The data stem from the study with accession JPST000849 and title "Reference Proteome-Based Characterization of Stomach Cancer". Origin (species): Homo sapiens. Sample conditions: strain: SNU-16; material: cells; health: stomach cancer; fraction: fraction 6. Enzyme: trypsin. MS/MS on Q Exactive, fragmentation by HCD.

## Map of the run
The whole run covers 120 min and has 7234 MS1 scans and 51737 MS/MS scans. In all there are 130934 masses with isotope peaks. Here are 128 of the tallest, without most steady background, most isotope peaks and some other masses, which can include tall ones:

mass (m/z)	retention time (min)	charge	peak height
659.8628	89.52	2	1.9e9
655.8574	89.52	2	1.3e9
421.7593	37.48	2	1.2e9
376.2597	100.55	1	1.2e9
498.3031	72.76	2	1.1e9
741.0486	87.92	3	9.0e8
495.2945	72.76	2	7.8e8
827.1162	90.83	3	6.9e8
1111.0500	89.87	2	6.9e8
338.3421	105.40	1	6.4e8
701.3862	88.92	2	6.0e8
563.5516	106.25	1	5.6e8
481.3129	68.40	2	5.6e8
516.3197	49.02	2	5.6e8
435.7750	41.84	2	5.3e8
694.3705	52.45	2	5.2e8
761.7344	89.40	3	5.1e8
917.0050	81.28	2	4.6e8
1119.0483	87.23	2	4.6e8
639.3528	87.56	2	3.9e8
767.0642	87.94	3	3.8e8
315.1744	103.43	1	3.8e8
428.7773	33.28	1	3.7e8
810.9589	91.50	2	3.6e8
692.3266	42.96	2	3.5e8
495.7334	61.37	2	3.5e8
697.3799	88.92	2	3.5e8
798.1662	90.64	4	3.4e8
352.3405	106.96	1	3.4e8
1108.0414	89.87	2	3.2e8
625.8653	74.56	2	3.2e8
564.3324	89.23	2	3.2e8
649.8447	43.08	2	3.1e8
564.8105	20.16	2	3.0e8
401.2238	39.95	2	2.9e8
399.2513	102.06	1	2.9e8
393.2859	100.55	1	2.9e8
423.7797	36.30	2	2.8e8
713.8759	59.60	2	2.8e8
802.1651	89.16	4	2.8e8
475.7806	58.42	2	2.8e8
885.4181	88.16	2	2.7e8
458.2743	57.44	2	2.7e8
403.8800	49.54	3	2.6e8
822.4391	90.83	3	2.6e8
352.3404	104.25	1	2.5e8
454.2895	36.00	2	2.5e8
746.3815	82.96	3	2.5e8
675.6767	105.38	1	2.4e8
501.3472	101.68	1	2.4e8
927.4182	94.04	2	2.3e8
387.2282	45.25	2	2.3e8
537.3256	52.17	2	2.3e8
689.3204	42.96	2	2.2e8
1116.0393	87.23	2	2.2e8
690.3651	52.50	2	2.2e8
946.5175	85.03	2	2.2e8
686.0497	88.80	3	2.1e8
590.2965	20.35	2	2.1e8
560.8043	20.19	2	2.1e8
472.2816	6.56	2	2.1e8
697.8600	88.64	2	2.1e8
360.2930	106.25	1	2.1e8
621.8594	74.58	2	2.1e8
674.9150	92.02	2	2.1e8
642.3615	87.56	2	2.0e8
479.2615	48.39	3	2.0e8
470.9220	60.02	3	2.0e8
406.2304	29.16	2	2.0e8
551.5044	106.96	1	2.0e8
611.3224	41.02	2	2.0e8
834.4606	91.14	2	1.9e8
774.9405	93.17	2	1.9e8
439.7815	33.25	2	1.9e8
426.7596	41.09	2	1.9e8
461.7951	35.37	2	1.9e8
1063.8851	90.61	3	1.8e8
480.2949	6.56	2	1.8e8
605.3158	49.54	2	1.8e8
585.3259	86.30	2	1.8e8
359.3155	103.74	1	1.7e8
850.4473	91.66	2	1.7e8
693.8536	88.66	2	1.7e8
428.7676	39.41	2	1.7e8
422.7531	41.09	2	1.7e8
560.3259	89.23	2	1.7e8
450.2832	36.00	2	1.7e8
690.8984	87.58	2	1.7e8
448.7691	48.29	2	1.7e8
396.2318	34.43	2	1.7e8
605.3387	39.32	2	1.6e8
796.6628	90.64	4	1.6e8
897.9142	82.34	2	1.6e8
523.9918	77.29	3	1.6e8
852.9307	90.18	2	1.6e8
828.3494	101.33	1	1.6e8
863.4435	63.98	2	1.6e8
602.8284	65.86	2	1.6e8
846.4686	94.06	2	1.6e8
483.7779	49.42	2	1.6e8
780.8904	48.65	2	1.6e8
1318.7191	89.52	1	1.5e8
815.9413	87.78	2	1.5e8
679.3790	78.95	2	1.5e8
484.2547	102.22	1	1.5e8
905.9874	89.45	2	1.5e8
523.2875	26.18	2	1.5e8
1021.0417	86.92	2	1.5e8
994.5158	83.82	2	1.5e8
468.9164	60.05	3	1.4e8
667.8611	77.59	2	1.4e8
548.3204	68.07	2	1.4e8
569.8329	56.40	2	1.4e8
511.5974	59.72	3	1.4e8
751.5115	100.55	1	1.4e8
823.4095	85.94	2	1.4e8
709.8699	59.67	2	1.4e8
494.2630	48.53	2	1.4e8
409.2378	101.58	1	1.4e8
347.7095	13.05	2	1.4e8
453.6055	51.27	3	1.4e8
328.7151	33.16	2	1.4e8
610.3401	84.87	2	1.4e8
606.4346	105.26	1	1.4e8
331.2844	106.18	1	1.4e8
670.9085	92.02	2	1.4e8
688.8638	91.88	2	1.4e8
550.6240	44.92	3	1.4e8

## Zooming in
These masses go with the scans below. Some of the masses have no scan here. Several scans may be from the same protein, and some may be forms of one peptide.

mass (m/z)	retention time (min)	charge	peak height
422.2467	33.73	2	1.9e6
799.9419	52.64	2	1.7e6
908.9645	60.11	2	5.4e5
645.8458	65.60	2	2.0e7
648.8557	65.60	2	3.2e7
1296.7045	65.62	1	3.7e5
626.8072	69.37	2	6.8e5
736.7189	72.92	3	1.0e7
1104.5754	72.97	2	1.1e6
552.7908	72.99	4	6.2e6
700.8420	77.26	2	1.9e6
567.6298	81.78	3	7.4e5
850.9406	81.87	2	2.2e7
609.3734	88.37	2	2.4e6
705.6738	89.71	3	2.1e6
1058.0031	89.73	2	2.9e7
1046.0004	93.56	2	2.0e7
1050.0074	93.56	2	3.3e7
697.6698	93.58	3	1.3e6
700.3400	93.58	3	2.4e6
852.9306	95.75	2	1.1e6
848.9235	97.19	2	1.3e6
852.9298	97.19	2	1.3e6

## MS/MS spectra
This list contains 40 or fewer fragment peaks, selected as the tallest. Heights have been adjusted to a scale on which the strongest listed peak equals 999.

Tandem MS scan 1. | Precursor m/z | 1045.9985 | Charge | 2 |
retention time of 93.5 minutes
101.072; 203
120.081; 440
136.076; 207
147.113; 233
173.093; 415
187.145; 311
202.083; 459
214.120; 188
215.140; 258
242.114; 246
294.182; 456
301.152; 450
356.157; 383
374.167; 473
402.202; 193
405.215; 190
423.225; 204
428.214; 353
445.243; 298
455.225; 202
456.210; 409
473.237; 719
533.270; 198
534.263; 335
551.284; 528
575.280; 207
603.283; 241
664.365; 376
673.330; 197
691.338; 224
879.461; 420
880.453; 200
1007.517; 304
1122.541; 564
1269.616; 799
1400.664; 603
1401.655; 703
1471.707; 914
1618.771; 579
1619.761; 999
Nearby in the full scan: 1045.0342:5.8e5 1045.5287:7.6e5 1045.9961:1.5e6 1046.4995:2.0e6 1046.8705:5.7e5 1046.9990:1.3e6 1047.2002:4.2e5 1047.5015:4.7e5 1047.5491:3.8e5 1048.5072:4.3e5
Putative peptide: ATSNVFAMFDQSQIQEFK (prob. 99%)
Fragment ions: imm(Q) at 101.072, imm(F) at 120.081, y1 at 147.113, b2 at 173.093, int SN at 202.083, int NV at 214.120, b3-18 at 242.114, y2 at 294.182, int SNV at 301.152, b4-18 at 356.157, b4 at 374.167, int TSNV at 402.202, y3-18 at 405.215, y3 at 423.225, a5 at 445.243, b5-18 at 455.225, b5-17 at 456.210, b5 at 473.237, y4-18 at 533.270, y4-17 at 534.263, y4 at 551.284, b6-17 at 603.283, y5 at 664.365, b7-18 at 673.330, b7 at 691.338, y7 at 879.461, y8 at 1007.517, y9 at 1122.541, y10 at 1269.616, y11 at 1400.664, y12 at 1471.707, y13 at 1618.771, y13 iso1 at 1619.761

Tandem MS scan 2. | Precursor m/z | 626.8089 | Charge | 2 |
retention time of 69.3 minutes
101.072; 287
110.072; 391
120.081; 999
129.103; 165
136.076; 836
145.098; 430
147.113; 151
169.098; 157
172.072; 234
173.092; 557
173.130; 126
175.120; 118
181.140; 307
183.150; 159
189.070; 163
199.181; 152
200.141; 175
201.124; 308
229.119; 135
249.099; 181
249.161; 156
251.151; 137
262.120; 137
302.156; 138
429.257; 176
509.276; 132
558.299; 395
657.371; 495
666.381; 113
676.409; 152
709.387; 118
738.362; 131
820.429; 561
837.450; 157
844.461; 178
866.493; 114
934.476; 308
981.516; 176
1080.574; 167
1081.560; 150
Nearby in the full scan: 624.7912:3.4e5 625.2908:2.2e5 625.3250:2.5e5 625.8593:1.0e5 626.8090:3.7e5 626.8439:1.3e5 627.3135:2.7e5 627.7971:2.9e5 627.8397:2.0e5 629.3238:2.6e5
Putative peptide: GNFNYVEFTR[Label:13C(6)] (prob. 99%)
Fragment ions: imm(F) at 120.081, imm(Y) at 136.076, b2 at 172.072, y1 at 181.140, int VE-28 at 201.124, int VE at 229.119, int NF at 262.120, y3 at 429.257, y4 at 558.299, y5 at 657.371, y6 at 820.429, y7 at 934.476

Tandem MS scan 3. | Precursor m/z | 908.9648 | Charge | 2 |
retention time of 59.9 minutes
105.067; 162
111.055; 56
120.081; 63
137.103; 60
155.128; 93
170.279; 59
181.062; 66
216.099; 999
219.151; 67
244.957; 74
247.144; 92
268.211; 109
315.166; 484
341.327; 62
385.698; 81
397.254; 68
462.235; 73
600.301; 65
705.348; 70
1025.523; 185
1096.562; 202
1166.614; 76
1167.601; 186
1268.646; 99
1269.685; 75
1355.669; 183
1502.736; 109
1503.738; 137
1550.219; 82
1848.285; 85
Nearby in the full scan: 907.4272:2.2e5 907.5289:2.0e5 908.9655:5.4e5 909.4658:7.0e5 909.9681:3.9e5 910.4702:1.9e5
Putative peptide: SQVFSTAADGQTQVEIK[Label:13C(6)15N(2)] (prob. 99%)
Fragment ions: imm(F) at 120.081, y1 at 155.128, b2 at 216.099, int VF at 247.144, y2 at 268.211, b3 at 315.166, y3 at 397.254, b4 at 462.235, y9 at 1025.523, y10 at 1096.562, y11 at 1167.601, y12 at 1268.646, y13 at 1355.669, y14 at 1502.736, y14 iso1 at 1503.738

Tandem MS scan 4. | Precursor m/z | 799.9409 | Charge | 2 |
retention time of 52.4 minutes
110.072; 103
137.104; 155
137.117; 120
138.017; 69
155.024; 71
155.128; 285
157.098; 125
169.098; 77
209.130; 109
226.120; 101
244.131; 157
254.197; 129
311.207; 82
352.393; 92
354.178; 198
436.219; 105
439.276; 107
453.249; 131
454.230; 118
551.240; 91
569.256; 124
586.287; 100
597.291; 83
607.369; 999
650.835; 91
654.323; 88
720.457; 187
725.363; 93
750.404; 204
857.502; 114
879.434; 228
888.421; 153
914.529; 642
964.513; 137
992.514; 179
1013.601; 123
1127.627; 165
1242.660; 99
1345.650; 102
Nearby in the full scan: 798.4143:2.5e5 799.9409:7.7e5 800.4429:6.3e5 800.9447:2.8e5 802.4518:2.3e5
Putative peptide: VGSLDNVGHLPAGGAVK[Label:13C(6)15N(2)] (prob. 99%)
Fragment ions: imm(H) at 110.072, y1-18 at 137.117, y1 at 155.128, b2 at 157.098, int PA at 169.098, b3-18 at 226.120, b3 at 244.131, y2 at 254.197, int PAGGA at 354.178, y5 at 439.276, int PAGGAV at 453.249, b5-18 at 454.230, b6-17 at 569.256, b6 at 586.287, y7 at 607.369, y8 at 720.457, y16^2 at 750.404, y9 at 857.502, b9 at 879.434, y10 at 914.529, b10 at 992.514, y11 at 1013.601, y12 at 1127.627, y13 at 1242.660

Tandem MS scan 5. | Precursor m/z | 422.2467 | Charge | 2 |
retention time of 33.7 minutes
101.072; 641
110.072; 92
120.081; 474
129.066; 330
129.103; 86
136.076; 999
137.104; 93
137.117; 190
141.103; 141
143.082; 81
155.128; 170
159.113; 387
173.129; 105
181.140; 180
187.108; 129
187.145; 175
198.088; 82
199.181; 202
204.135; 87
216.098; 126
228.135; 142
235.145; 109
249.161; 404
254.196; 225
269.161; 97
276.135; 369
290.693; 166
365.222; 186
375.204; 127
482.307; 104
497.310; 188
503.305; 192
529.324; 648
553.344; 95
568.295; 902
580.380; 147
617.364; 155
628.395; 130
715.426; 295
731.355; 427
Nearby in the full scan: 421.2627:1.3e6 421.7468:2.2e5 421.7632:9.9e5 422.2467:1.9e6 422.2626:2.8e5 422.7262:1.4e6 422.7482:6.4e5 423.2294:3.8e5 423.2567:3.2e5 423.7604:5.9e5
Putative peptide: GASVFQVK[Label:13C(6)15N(2)] (prob. 99%)
Fragment ions: a2 at 101.072, imm(F) at 120.081, b2 at 129.066, y1-18 at 137.117, y1 at 155.128, b3-18 at 198.088, b3 at 216.098, y2 at 254.196, int VFQ at 375.204, y4 at 529.324, y5 at 628.395, y6 at 715.426

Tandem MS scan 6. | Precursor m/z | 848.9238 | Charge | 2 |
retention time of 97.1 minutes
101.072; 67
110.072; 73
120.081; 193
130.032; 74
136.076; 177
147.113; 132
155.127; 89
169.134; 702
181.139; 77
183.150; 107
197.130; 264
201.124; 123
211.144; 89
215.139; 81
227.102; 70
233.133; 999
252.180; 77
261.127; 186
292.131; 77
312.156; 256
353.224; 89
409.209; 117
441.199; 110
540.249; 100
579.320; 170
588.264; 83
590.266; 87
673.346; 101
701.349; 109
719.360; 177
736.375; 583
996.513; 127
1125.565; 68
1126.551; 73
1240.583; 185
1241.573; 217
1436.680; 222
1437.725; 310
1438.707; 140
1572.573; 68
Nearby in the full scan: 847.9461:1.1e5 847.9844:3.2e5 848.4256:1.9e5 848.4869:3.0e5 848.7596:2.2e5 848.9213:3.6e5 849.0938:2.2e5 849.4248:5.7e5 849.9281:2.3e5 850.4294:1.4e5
Putative peptide: M[Oxidation]LPVDEFLPVMFDK (prob. 99%)
Fragment ions: imm(F) at 120.081, y1 at 147.113, b2-64 at 197.130, a2 at 233.133, b2 at 261.127, int PVD at 312.156, y3 at 409.209, int PVDE at 441.199, y4 at 540.249, int PVDEF at 588.264, int PVMFD at 590.266, int PVDEFL at 701.349, y6 at 736.375, y8 at 996.513, y9 at 1125.565, y10 at 1240.583

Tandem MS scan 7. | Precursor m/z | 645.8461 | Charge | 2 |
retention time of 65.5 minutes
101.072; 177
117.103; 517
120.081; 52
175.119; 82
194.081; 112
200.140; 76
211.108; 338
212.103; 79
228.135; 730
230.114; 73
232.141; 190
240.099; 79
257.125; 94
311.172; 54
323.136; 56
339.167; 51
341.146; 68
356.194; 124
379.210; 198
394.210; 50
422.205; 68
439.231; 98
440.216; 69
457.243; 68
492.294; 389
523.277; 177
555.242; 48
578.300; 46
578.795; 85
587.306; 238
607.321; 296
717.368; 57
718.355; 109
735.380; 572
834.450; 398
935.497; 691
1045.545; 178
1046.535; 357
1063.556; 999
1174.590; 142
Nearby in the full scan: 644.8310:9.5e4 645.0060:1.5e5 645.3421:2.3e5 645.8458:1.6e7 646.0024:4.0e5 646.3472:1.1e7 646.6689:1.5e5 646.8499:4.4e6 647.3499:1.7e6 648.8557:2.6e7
Putative peptide: VQQTVQDLFGR (prob. 99%)
Fragment ions: imm(Q) at 101.072, imm(F) at 120.081, y1 at 175.119, a2 at 200.140, b2-17 at 211.108, int QT-18 at 212.103, b2 at 228.135, int QT at 230.114, y2 at 232.141, int QQ at 257.125, b3-17 at 339.167, b3 at 356.194, y3 at 379.210, b4-18 at 439.231, b4-17 at 440.216, b4 at 457.243, y4 at 492.294, y9-18^2 at 523.277, y10-18^2 at 587.306, y5 at 607.321, y6-18 at 717.368, y6-17 at 718.355, y6 at 735.380, y7 at 834.450, y8 at 935.497, y9-18 at 1045.545, y9-17 at 1046.535, y9 at 1063.556, y10-17 at 1174.590

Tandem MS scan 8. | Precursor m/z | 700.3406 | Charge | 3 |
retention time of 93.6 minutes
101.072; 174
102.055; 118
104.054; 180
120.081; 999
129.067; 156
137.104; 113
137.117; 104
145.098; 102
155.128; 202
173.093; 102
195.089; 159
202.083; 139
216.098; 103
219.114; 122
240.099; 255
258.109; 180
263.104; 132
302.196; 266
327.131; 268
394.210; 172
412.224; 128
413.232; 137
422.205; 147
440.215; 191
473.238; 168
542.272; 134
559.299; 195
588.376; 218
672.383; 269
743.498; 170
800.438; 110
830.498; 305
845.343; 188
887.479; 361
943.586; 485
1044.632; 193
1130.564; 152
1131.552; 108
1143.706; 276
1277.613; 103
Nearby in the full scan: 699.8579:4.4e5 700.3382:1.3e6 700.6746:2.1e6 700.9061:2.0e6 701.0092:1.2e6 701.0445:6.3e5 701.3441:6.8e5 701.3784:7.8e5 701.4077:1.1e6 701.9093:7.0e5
Compared with scan 1, the neutral mass is about 8.02 Da heavier. The peaks in common include that scan's b2 and b5. Moved by the same mass: that scan's y1 to 155.128, y2 to 302.196, y4 to 559.299, y5 to 672.383, y7 to 887.479.
Putative peptide: ATSNVFAMFDQSQIQEFK[Label:13C(6)15N(2)] (prob. 99%)
Fragment ions: imm(Q) at 101.072, imm(E) at 102.055, imm(M) at 104.054, imm(F) at 120.081, y1-18 at 137.117, a2 at 145.098, y1 at 155.128, b2 at 173.093, int SN at 202.083, int QS at 216.098, int FA at 219.114, int QE-18 at 240.099, int QE at 258.109, int FD at 263.104, y2 at 302.196, y3-18 at 413.232, b5 at 473.238, y4-17 at 542.272, y4 at 559.299, y5 at 672.383, y6 at 800.438, y7 at 887.479, y9 at 1130.564

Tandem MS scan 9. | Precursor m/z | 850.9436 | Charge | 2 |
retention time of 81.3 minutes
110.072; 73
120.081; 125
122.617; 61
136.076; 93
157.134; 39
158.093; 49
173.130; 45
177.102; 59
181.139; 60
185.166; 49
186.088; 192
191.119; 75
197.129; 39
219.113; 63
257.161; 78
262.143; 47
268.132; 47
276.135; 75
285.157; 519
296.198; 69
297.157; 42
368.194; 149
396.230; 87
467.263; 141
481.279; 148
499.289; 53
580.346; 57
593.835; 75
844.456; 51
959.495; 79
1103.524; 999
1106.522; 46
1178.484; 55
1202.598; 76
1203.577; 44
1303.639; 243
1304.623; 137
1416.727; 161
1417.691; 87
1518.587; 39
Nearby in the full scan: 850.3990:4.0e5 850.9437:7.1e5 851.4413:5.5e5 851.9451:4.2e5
Putative peptide: NAVITVPAYFNDSQR[Label:13C(6)] (prob. 99%)
Fragment ions: imm(F) at 120.081, imm(Y) at 136.076, a2 at 158.093, y1 at 181.139, b2 at 186.088, int VP at 197.129, a3 at 257.161, b3-17 at 268.132, b3 at 285.157, y3 at 396.230, b5-18 at 481.279, b5 at 499.289, b6-18 at 580.346, y9 at 1103.524, y10 at 1202.598, y11 at 1303.639, y12 at 1416.727

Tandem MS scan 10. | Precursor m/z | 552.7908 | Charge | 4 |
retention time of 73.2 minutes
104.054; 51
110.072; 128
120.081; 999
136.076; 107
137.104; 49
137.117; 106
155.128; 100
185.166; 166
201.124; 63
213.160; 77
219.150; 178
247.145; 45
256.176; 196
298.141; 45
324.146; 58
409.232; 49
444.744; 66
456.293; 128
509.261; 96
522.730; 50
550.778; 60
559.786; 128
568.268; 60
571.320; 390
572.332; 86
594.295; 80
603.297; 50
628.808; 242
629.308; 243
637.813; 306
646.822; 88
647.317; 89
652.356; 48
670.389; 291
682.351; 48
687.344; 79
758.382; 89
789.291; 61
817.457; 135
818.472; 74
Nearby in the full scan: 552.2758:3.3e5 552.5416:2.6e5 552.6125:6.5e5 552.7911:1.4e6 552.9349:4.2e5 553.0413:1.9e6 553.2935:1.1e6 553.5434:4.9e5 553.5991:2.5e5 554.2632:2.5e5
Putative peptide: LVSNHSLHETSSVFVDSLTK[Label:13C(6)15N(2)] (prob. 99%)
Fragment ions: imm(H) at 110.072, imm(F) at 120.081, y1-18 at 137.117, y1 at 155.128, a2 at 185.166, int SL at 201.124, b2 at 213.160, int VF-28 at 219.150, int VF at 247.145, y2 at 256.176, y7^2 at 409.232, b8^2 at 444.744, y4 at 456.293, b9^2 at 509.261, b10-18^2 at 550.778, b10^2 at 559.786, y5 at 571.320, b11-18^2 at 594.295, b11^2 at 603.297, b12-18^2 at 637.813, b12^2 at 646.822, y6 at 670.389, b13-18^2 at 687.344, y7 at 817.457

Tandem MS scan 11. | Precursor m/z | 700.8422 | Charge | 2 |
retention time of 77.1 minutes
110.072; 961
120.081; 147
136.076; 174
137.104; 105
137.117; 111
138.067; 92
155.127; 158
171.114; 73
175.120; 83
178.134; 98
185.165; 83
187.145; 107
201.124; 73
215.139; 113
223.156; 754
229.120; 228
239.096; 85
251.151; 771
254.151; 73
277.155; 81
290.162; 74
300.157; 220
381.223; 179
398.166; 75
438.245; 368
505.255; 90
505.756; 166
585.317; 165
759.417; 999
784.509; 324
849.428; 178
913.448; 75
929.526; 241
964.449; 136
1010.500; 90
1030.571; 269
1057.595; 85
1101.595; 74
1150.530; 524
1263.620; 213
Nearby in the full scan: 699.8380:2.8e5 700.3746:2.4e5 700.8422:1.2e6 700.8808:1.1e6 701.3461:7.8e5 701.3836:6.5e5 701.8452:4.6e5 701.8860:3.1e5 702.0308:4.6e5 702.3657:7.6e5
Putative peptide: HLWDYTFGPEK[Label:13C(6)15N(2)] (prob. 99%)
Fragment ions: imm(H) at 110.072, imm(F) at 120.081, imm(Y) at 136.076, y1-18 at 137.117, y1 at 155.127, a2 at 223.156, b2 at 251.151, y3 at 381.223, y4 at 438.245, y5 at 585.317, y7 at 849.428, y8 at 964.449, y9 at 1150.530, y10 at 1263.620

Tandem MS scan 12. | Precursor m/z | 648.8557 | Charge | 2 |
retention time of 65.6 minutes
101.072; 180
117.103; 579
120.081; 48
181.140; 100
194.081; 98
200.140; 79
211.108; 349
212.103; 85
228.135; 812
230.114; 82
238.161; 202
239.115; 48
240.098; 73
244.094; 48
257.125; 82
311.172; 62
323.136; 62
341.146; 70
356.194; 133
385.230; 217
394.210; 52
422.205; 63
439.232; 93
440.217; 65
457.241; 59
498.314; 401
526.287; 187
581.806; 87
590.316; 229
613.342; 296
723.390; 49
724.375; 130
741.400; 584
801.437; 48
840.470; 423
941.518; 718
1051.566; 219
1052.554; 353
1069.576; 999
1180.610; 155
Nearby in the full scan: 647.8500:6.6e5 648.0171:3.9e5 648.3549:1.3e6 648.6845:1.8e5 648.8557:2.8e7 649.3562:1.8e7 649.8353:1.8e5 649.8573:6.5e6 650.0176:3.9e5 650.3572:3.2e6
Relative to scan 7, this peptide measures about 6.02 Da heavier. Shared peaks include scan 7's b2, b3 and b4. Shifted by that mass: scan 7's y1 to 181.140, y2 to 238.161, y3 to 385.230, y4 to 498.314, y5 to 613.342.
Putative peptide: VQQTVQDLFGR[Label:13C(6)] (prob. 99%)
Fragment ions: imm(Q) at 101.072, imm(F) at 120.081, y1 at 181.140, a2 at 200.140, b2-17 at 211.108, int QT-18 at 212.103, b2 at 228.135, int QT at 230.114, y2 at 238.161, int QD at 244.094, int QQ at 257.125, b3 at 356.194, y3 at 385.230, b4-18 at 439.232, b4-17 at 440.217, b4 at 457.241, y4 at 498.314, y9-18^2 at 526.287, y10-18^2 at 590.316, y5 at 613.342, y6-18 at 723.390, y6-17 at 724.375, y6 at 741.400, y7 at 840.470, y8 at 941.518, y9-18 at 1051.566, y9-17 at 1052.554, y9 at 1069.576, y10-17 at 1180.610

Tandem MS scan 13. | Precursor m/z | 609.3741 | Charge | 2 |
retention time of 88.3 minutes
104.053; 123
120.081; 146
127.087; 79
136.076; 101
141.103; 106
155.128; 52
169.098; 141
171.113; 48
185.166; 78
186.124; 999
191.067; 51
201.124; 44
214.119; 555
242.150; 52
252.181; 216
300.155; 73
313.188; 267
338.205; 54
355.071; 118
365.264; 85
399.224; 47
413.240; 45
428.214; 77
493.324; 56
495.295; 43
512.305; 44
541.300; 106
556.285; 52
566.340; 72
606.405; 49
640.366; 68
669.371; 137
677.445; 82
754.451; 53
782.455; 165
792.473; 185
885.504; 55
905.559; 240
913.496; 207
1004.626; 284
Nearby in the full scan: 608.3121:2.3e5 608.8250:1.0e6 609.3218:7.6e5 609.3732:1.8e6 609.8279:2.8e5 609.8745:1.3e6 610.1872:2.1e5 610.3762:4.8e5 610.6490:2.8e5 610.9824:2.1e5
Putative peptide: NVVLDALQLPK[Label:13C(6)15N(2)] (prob. 99%)
Fragment ions: y1 at 155.128, a2 at 186.124, b2 at 214.119, int LQ at 242.150, y2 at 252.181, int LDA at 300.155, b3 at 313.188, y3 at 365.264, int VLDA at 399.224, int LDAL at 413.240, int DALQ at 428.214, y4 at 493.324, b5 at 541.300, y5 at 606.405, y6 at 677.445, y7 at 792.473, y8 at 905.559, y9 at 1004.626

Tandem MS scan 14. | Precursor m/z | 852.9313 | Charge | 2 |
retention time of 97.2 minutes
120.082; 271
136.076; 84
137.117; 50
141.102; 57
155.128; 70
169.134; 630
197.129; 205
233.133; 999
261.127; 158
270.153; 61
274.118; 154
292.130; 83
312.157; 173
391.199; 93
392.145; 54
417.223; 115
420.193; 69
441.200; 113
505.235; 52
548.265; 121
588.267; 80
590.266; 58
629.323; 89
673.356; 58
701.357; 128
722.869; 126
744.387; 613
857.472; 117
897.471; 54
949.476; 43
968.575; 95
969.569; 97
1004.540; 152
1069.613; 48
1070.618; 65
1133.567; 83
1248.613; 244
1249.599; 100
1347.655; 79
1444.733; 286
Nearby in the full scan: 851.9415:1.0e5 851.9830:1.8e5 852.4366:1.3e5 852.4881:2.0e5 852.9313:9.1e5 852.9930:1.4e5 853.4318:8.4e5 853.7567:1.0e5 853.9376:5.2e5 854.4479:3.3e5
Relative to scan 6, this peptide measures about 8.01 Da heavier. Recurring here: scan 6's b2. Shifted by that mass: scan 6's y1 to 155.128, y3 to 417.223, y4 to 548.265, y6 to 744.387, y8 to 1004.540.
Putative peptide: M[Oxidation]LPVDEFLPVMFDK[Label:13C(6)15N(2)] (prob. 99%)
Fragment ions: imm(F) at 120.082, y1-18 at 137.117, y1 at 155.128, b2-64 at 197.129, a2 at 233.133, b2 at 261.127, y2 at 270.153, int PVD at 312.157, int DEF at 392.145, y3 at 417.223, int PVDE at 441.200, int DEFL at 505.235, y4 at 548.265, int PVDEF at 588.267, int PVMFD at 590.266, y5-18 at 629.323, int PVDEFL at 701.357, y12^2 at 722.869, y6 at 744.387, y7 at 857.472, b8-64 at 897.471, y8 at 1004.540, y10 at 1248.613, y12 at 1444.733

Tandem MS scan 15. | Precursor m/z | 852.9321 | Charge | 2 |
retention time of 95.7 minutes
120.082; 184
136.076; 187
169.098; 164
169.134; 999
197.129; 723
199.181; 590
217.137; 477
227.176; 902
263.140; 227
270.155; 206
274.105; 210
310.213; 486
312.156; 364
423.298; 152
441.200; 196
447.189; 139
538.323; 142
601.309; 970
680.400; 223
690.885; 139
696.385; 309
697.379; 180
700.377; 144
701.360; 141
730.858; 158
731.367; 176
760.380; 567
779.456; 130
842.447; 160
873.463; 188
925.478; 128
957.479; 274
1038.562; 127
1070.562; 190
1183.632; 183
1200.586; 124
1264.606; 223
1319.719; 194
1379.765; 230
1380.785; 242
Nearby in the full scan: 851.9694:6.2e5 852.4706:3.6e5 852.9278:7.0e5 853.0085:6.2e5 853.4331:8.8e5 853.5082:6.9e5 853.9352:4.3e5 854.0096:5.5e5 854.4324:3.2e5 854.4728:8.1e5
Putative peptide: MLPVDEFLPVM[Oxidation]FDK[Label:13C(6)15N(2)] (prob. 75%)
Fragment ions: imm(F) at 120.082, a2 at 217.137, y2 at 270.155, y6-64 at 696.385, y12^2 at 730.858, y6 at 760.380, y7 at 873.463, y10 at 1264.606

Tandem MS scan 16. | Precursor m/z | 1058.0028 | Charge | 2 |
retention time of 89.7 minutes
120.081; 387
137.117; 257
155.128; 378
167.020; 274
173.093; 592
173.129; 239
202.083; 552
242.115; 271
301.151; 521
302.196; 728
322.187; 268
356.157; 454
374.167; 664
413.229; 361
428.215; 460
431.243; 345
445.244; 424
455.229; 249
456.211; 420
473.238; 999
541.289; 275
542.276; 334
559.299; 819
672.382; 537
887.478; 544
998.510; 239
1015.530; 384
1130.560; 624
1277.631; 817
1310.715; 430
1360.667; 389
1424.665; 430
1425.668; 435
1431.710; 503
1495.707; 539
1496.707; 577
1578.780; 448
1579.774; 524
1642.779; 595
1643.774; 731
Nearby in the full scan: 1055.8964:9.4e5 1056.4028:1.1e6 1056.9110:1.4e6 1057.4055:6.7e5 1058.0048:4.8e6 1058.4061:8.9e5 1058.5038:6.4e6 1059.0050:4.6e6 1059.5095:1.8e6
Compared with scan 8, the neutral mass is about 15.99 Da heavier. The peaks in common include scan 8's b2, b5, y1, y2, y4, y5, y7 and y9.
Putative peptide: ATSNVFAM[Oxidation]FDQSQIQEFK[Label:13C(6)15N(2)] (prob. 99%)
Fragment ions: imm(F) at 120.081, y1-18 at 137.117, y1 at 155.128, b2 at 173.093, int SN at 202.083, b3-18 at 242.115, int SNV at 301.151, y2 at 302.196, b4-18 at 356.157, b4 at 374.167, y3-18 at 413.229, y3 at 431.243, a5 at 445.244, b5-18 at 455.229, b5-17 at 456.211, b5 at 473.238, y4-18 at 541.289, y4-17 at 542.276, y4 at 559.299, y5 at 672.382, y7 at 887.478, y8-17 at 998.510, y8 at 1015.530, y9 at 1130.560, y10 at 1277.631, y11-64 at 1360.667, y11 at 1424.665, y11 iso1 at 1425.668, y12-64 at 1431.710, y12 at 1495.707, y12 iso1 at 1496.707, y13-64 at 1578.780, y13-64 iso1 at 1579.774, y13 at 1642.779, y13 iso1 at 1643.774

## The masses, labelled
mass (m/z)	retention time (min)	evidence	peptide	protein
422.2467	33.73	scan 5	GASVFQVK[Label:13C(6)15N(2)]	MAIP1
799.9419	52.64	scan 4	VGSLDNVGHLPAGGAVK[Label:13C(6)15N(2)]	MAP4
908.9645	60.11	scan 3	SQVFSTAADGQTQVEIK[Label:13C(6)15N(2)]	HSPA9
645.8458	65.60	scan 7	VQQTVQDLFGR	HSPA9
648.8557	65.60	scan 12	VQQTVQDLFGR[Label:13C(6)]	HSPA9
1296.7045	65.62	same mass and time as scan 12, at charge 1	VQQTVQDLFGR[Label:13C(6)]	HSPA9
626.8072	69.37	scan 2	GNFNYVEFTR[Label:13C(6)]	MYL9
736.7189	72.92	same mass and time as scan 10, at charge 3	LVSNHSLHETSSVFVDSLTK[Label:13C(6)15N(2)]	FLNA
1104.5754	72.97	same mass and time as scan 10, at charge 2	LVSNHSLHETSSVFVDSLTK[Label:13C(6)15N(2)]	FLNA
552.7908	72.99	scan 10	LVSNHSLHETSSVFVDSLTK[Label:13C(6)15N(2)]	FLNA
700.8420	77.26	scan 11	HLWDYTFGPEK[Label:13C(6)15N(2)]	ACTR2
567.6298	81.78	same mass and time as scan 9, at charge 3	NAVITVPAYFNDSQR[Label:13C(6)]	HSPA9 (or a close relative)
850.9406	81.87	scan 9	NAVITVPAYFNDSQR[Label:13C(6)]	HSPA9 (or a close relative)
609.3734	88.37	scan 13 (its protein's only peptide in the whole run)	NVVLDALQLPK[Label:13C(6)15N(2)]	FBXL18 (rests on one peptide)
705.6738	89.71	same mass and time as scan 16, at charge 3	ATSNVFAM[Oxidation]FDQSQIQEFK[Label:13C(6)15N(2)]	MYL9 (or a close relative)
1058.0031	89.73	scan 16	ATSNVFAM[Oxidation]FDQSQIQEFK[Label:13C(6)15N(2)]	MYL9 (or a close relative)
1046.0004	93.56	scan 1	ATSNVFAMFDQSQIQEFK	MYL9 (or a close relative)
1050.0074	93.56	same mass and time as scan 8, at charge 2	ATSNVFAMFDQSQIQEFK[Label:13C(6)15N(2)]	MYL9 (or a close relative)
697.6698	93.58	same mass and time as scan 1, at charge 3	ATSNVFAMFDQSQIQEFK	MYL9 (or a close relative)
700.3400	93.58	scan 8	ATSNVFAMFDQSQIQEFK[Label:13C(6)15N(2)]	MYL9 (or a close relative)
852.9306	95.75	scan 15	MLPVDEFLPVM[Oxidation]FDK[Label:13C(6)15N(2)] (uncertain)	COLGALT1, if the peptide is right
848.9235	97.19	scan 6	M[Oxidation]LPVDEFLPVMFDK	COLGALT1
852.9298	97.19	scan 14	M[Oxidation]LPVDEFLPVMFDK[Label:13C(6)15N(2)]	COLGALT1

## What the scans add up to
- Scans 1, 2, 8 and 16: 2 peptides of Myosin regulatory light polypeptide 9 (MYL9, P24844). These scans cover residues 18-35 and 152-161 of its 172 residues. 1 of the peptides could also come from a close relative.
- Scans 3, 7, 9 and 12: 3 peptides of Stress-70 protein, mitochondrial (HSPA9, P38646). These scans cover residues 188-202, 395-405 and 469-485 of its 679 residues. 1 of the peptides could also come from a close relative.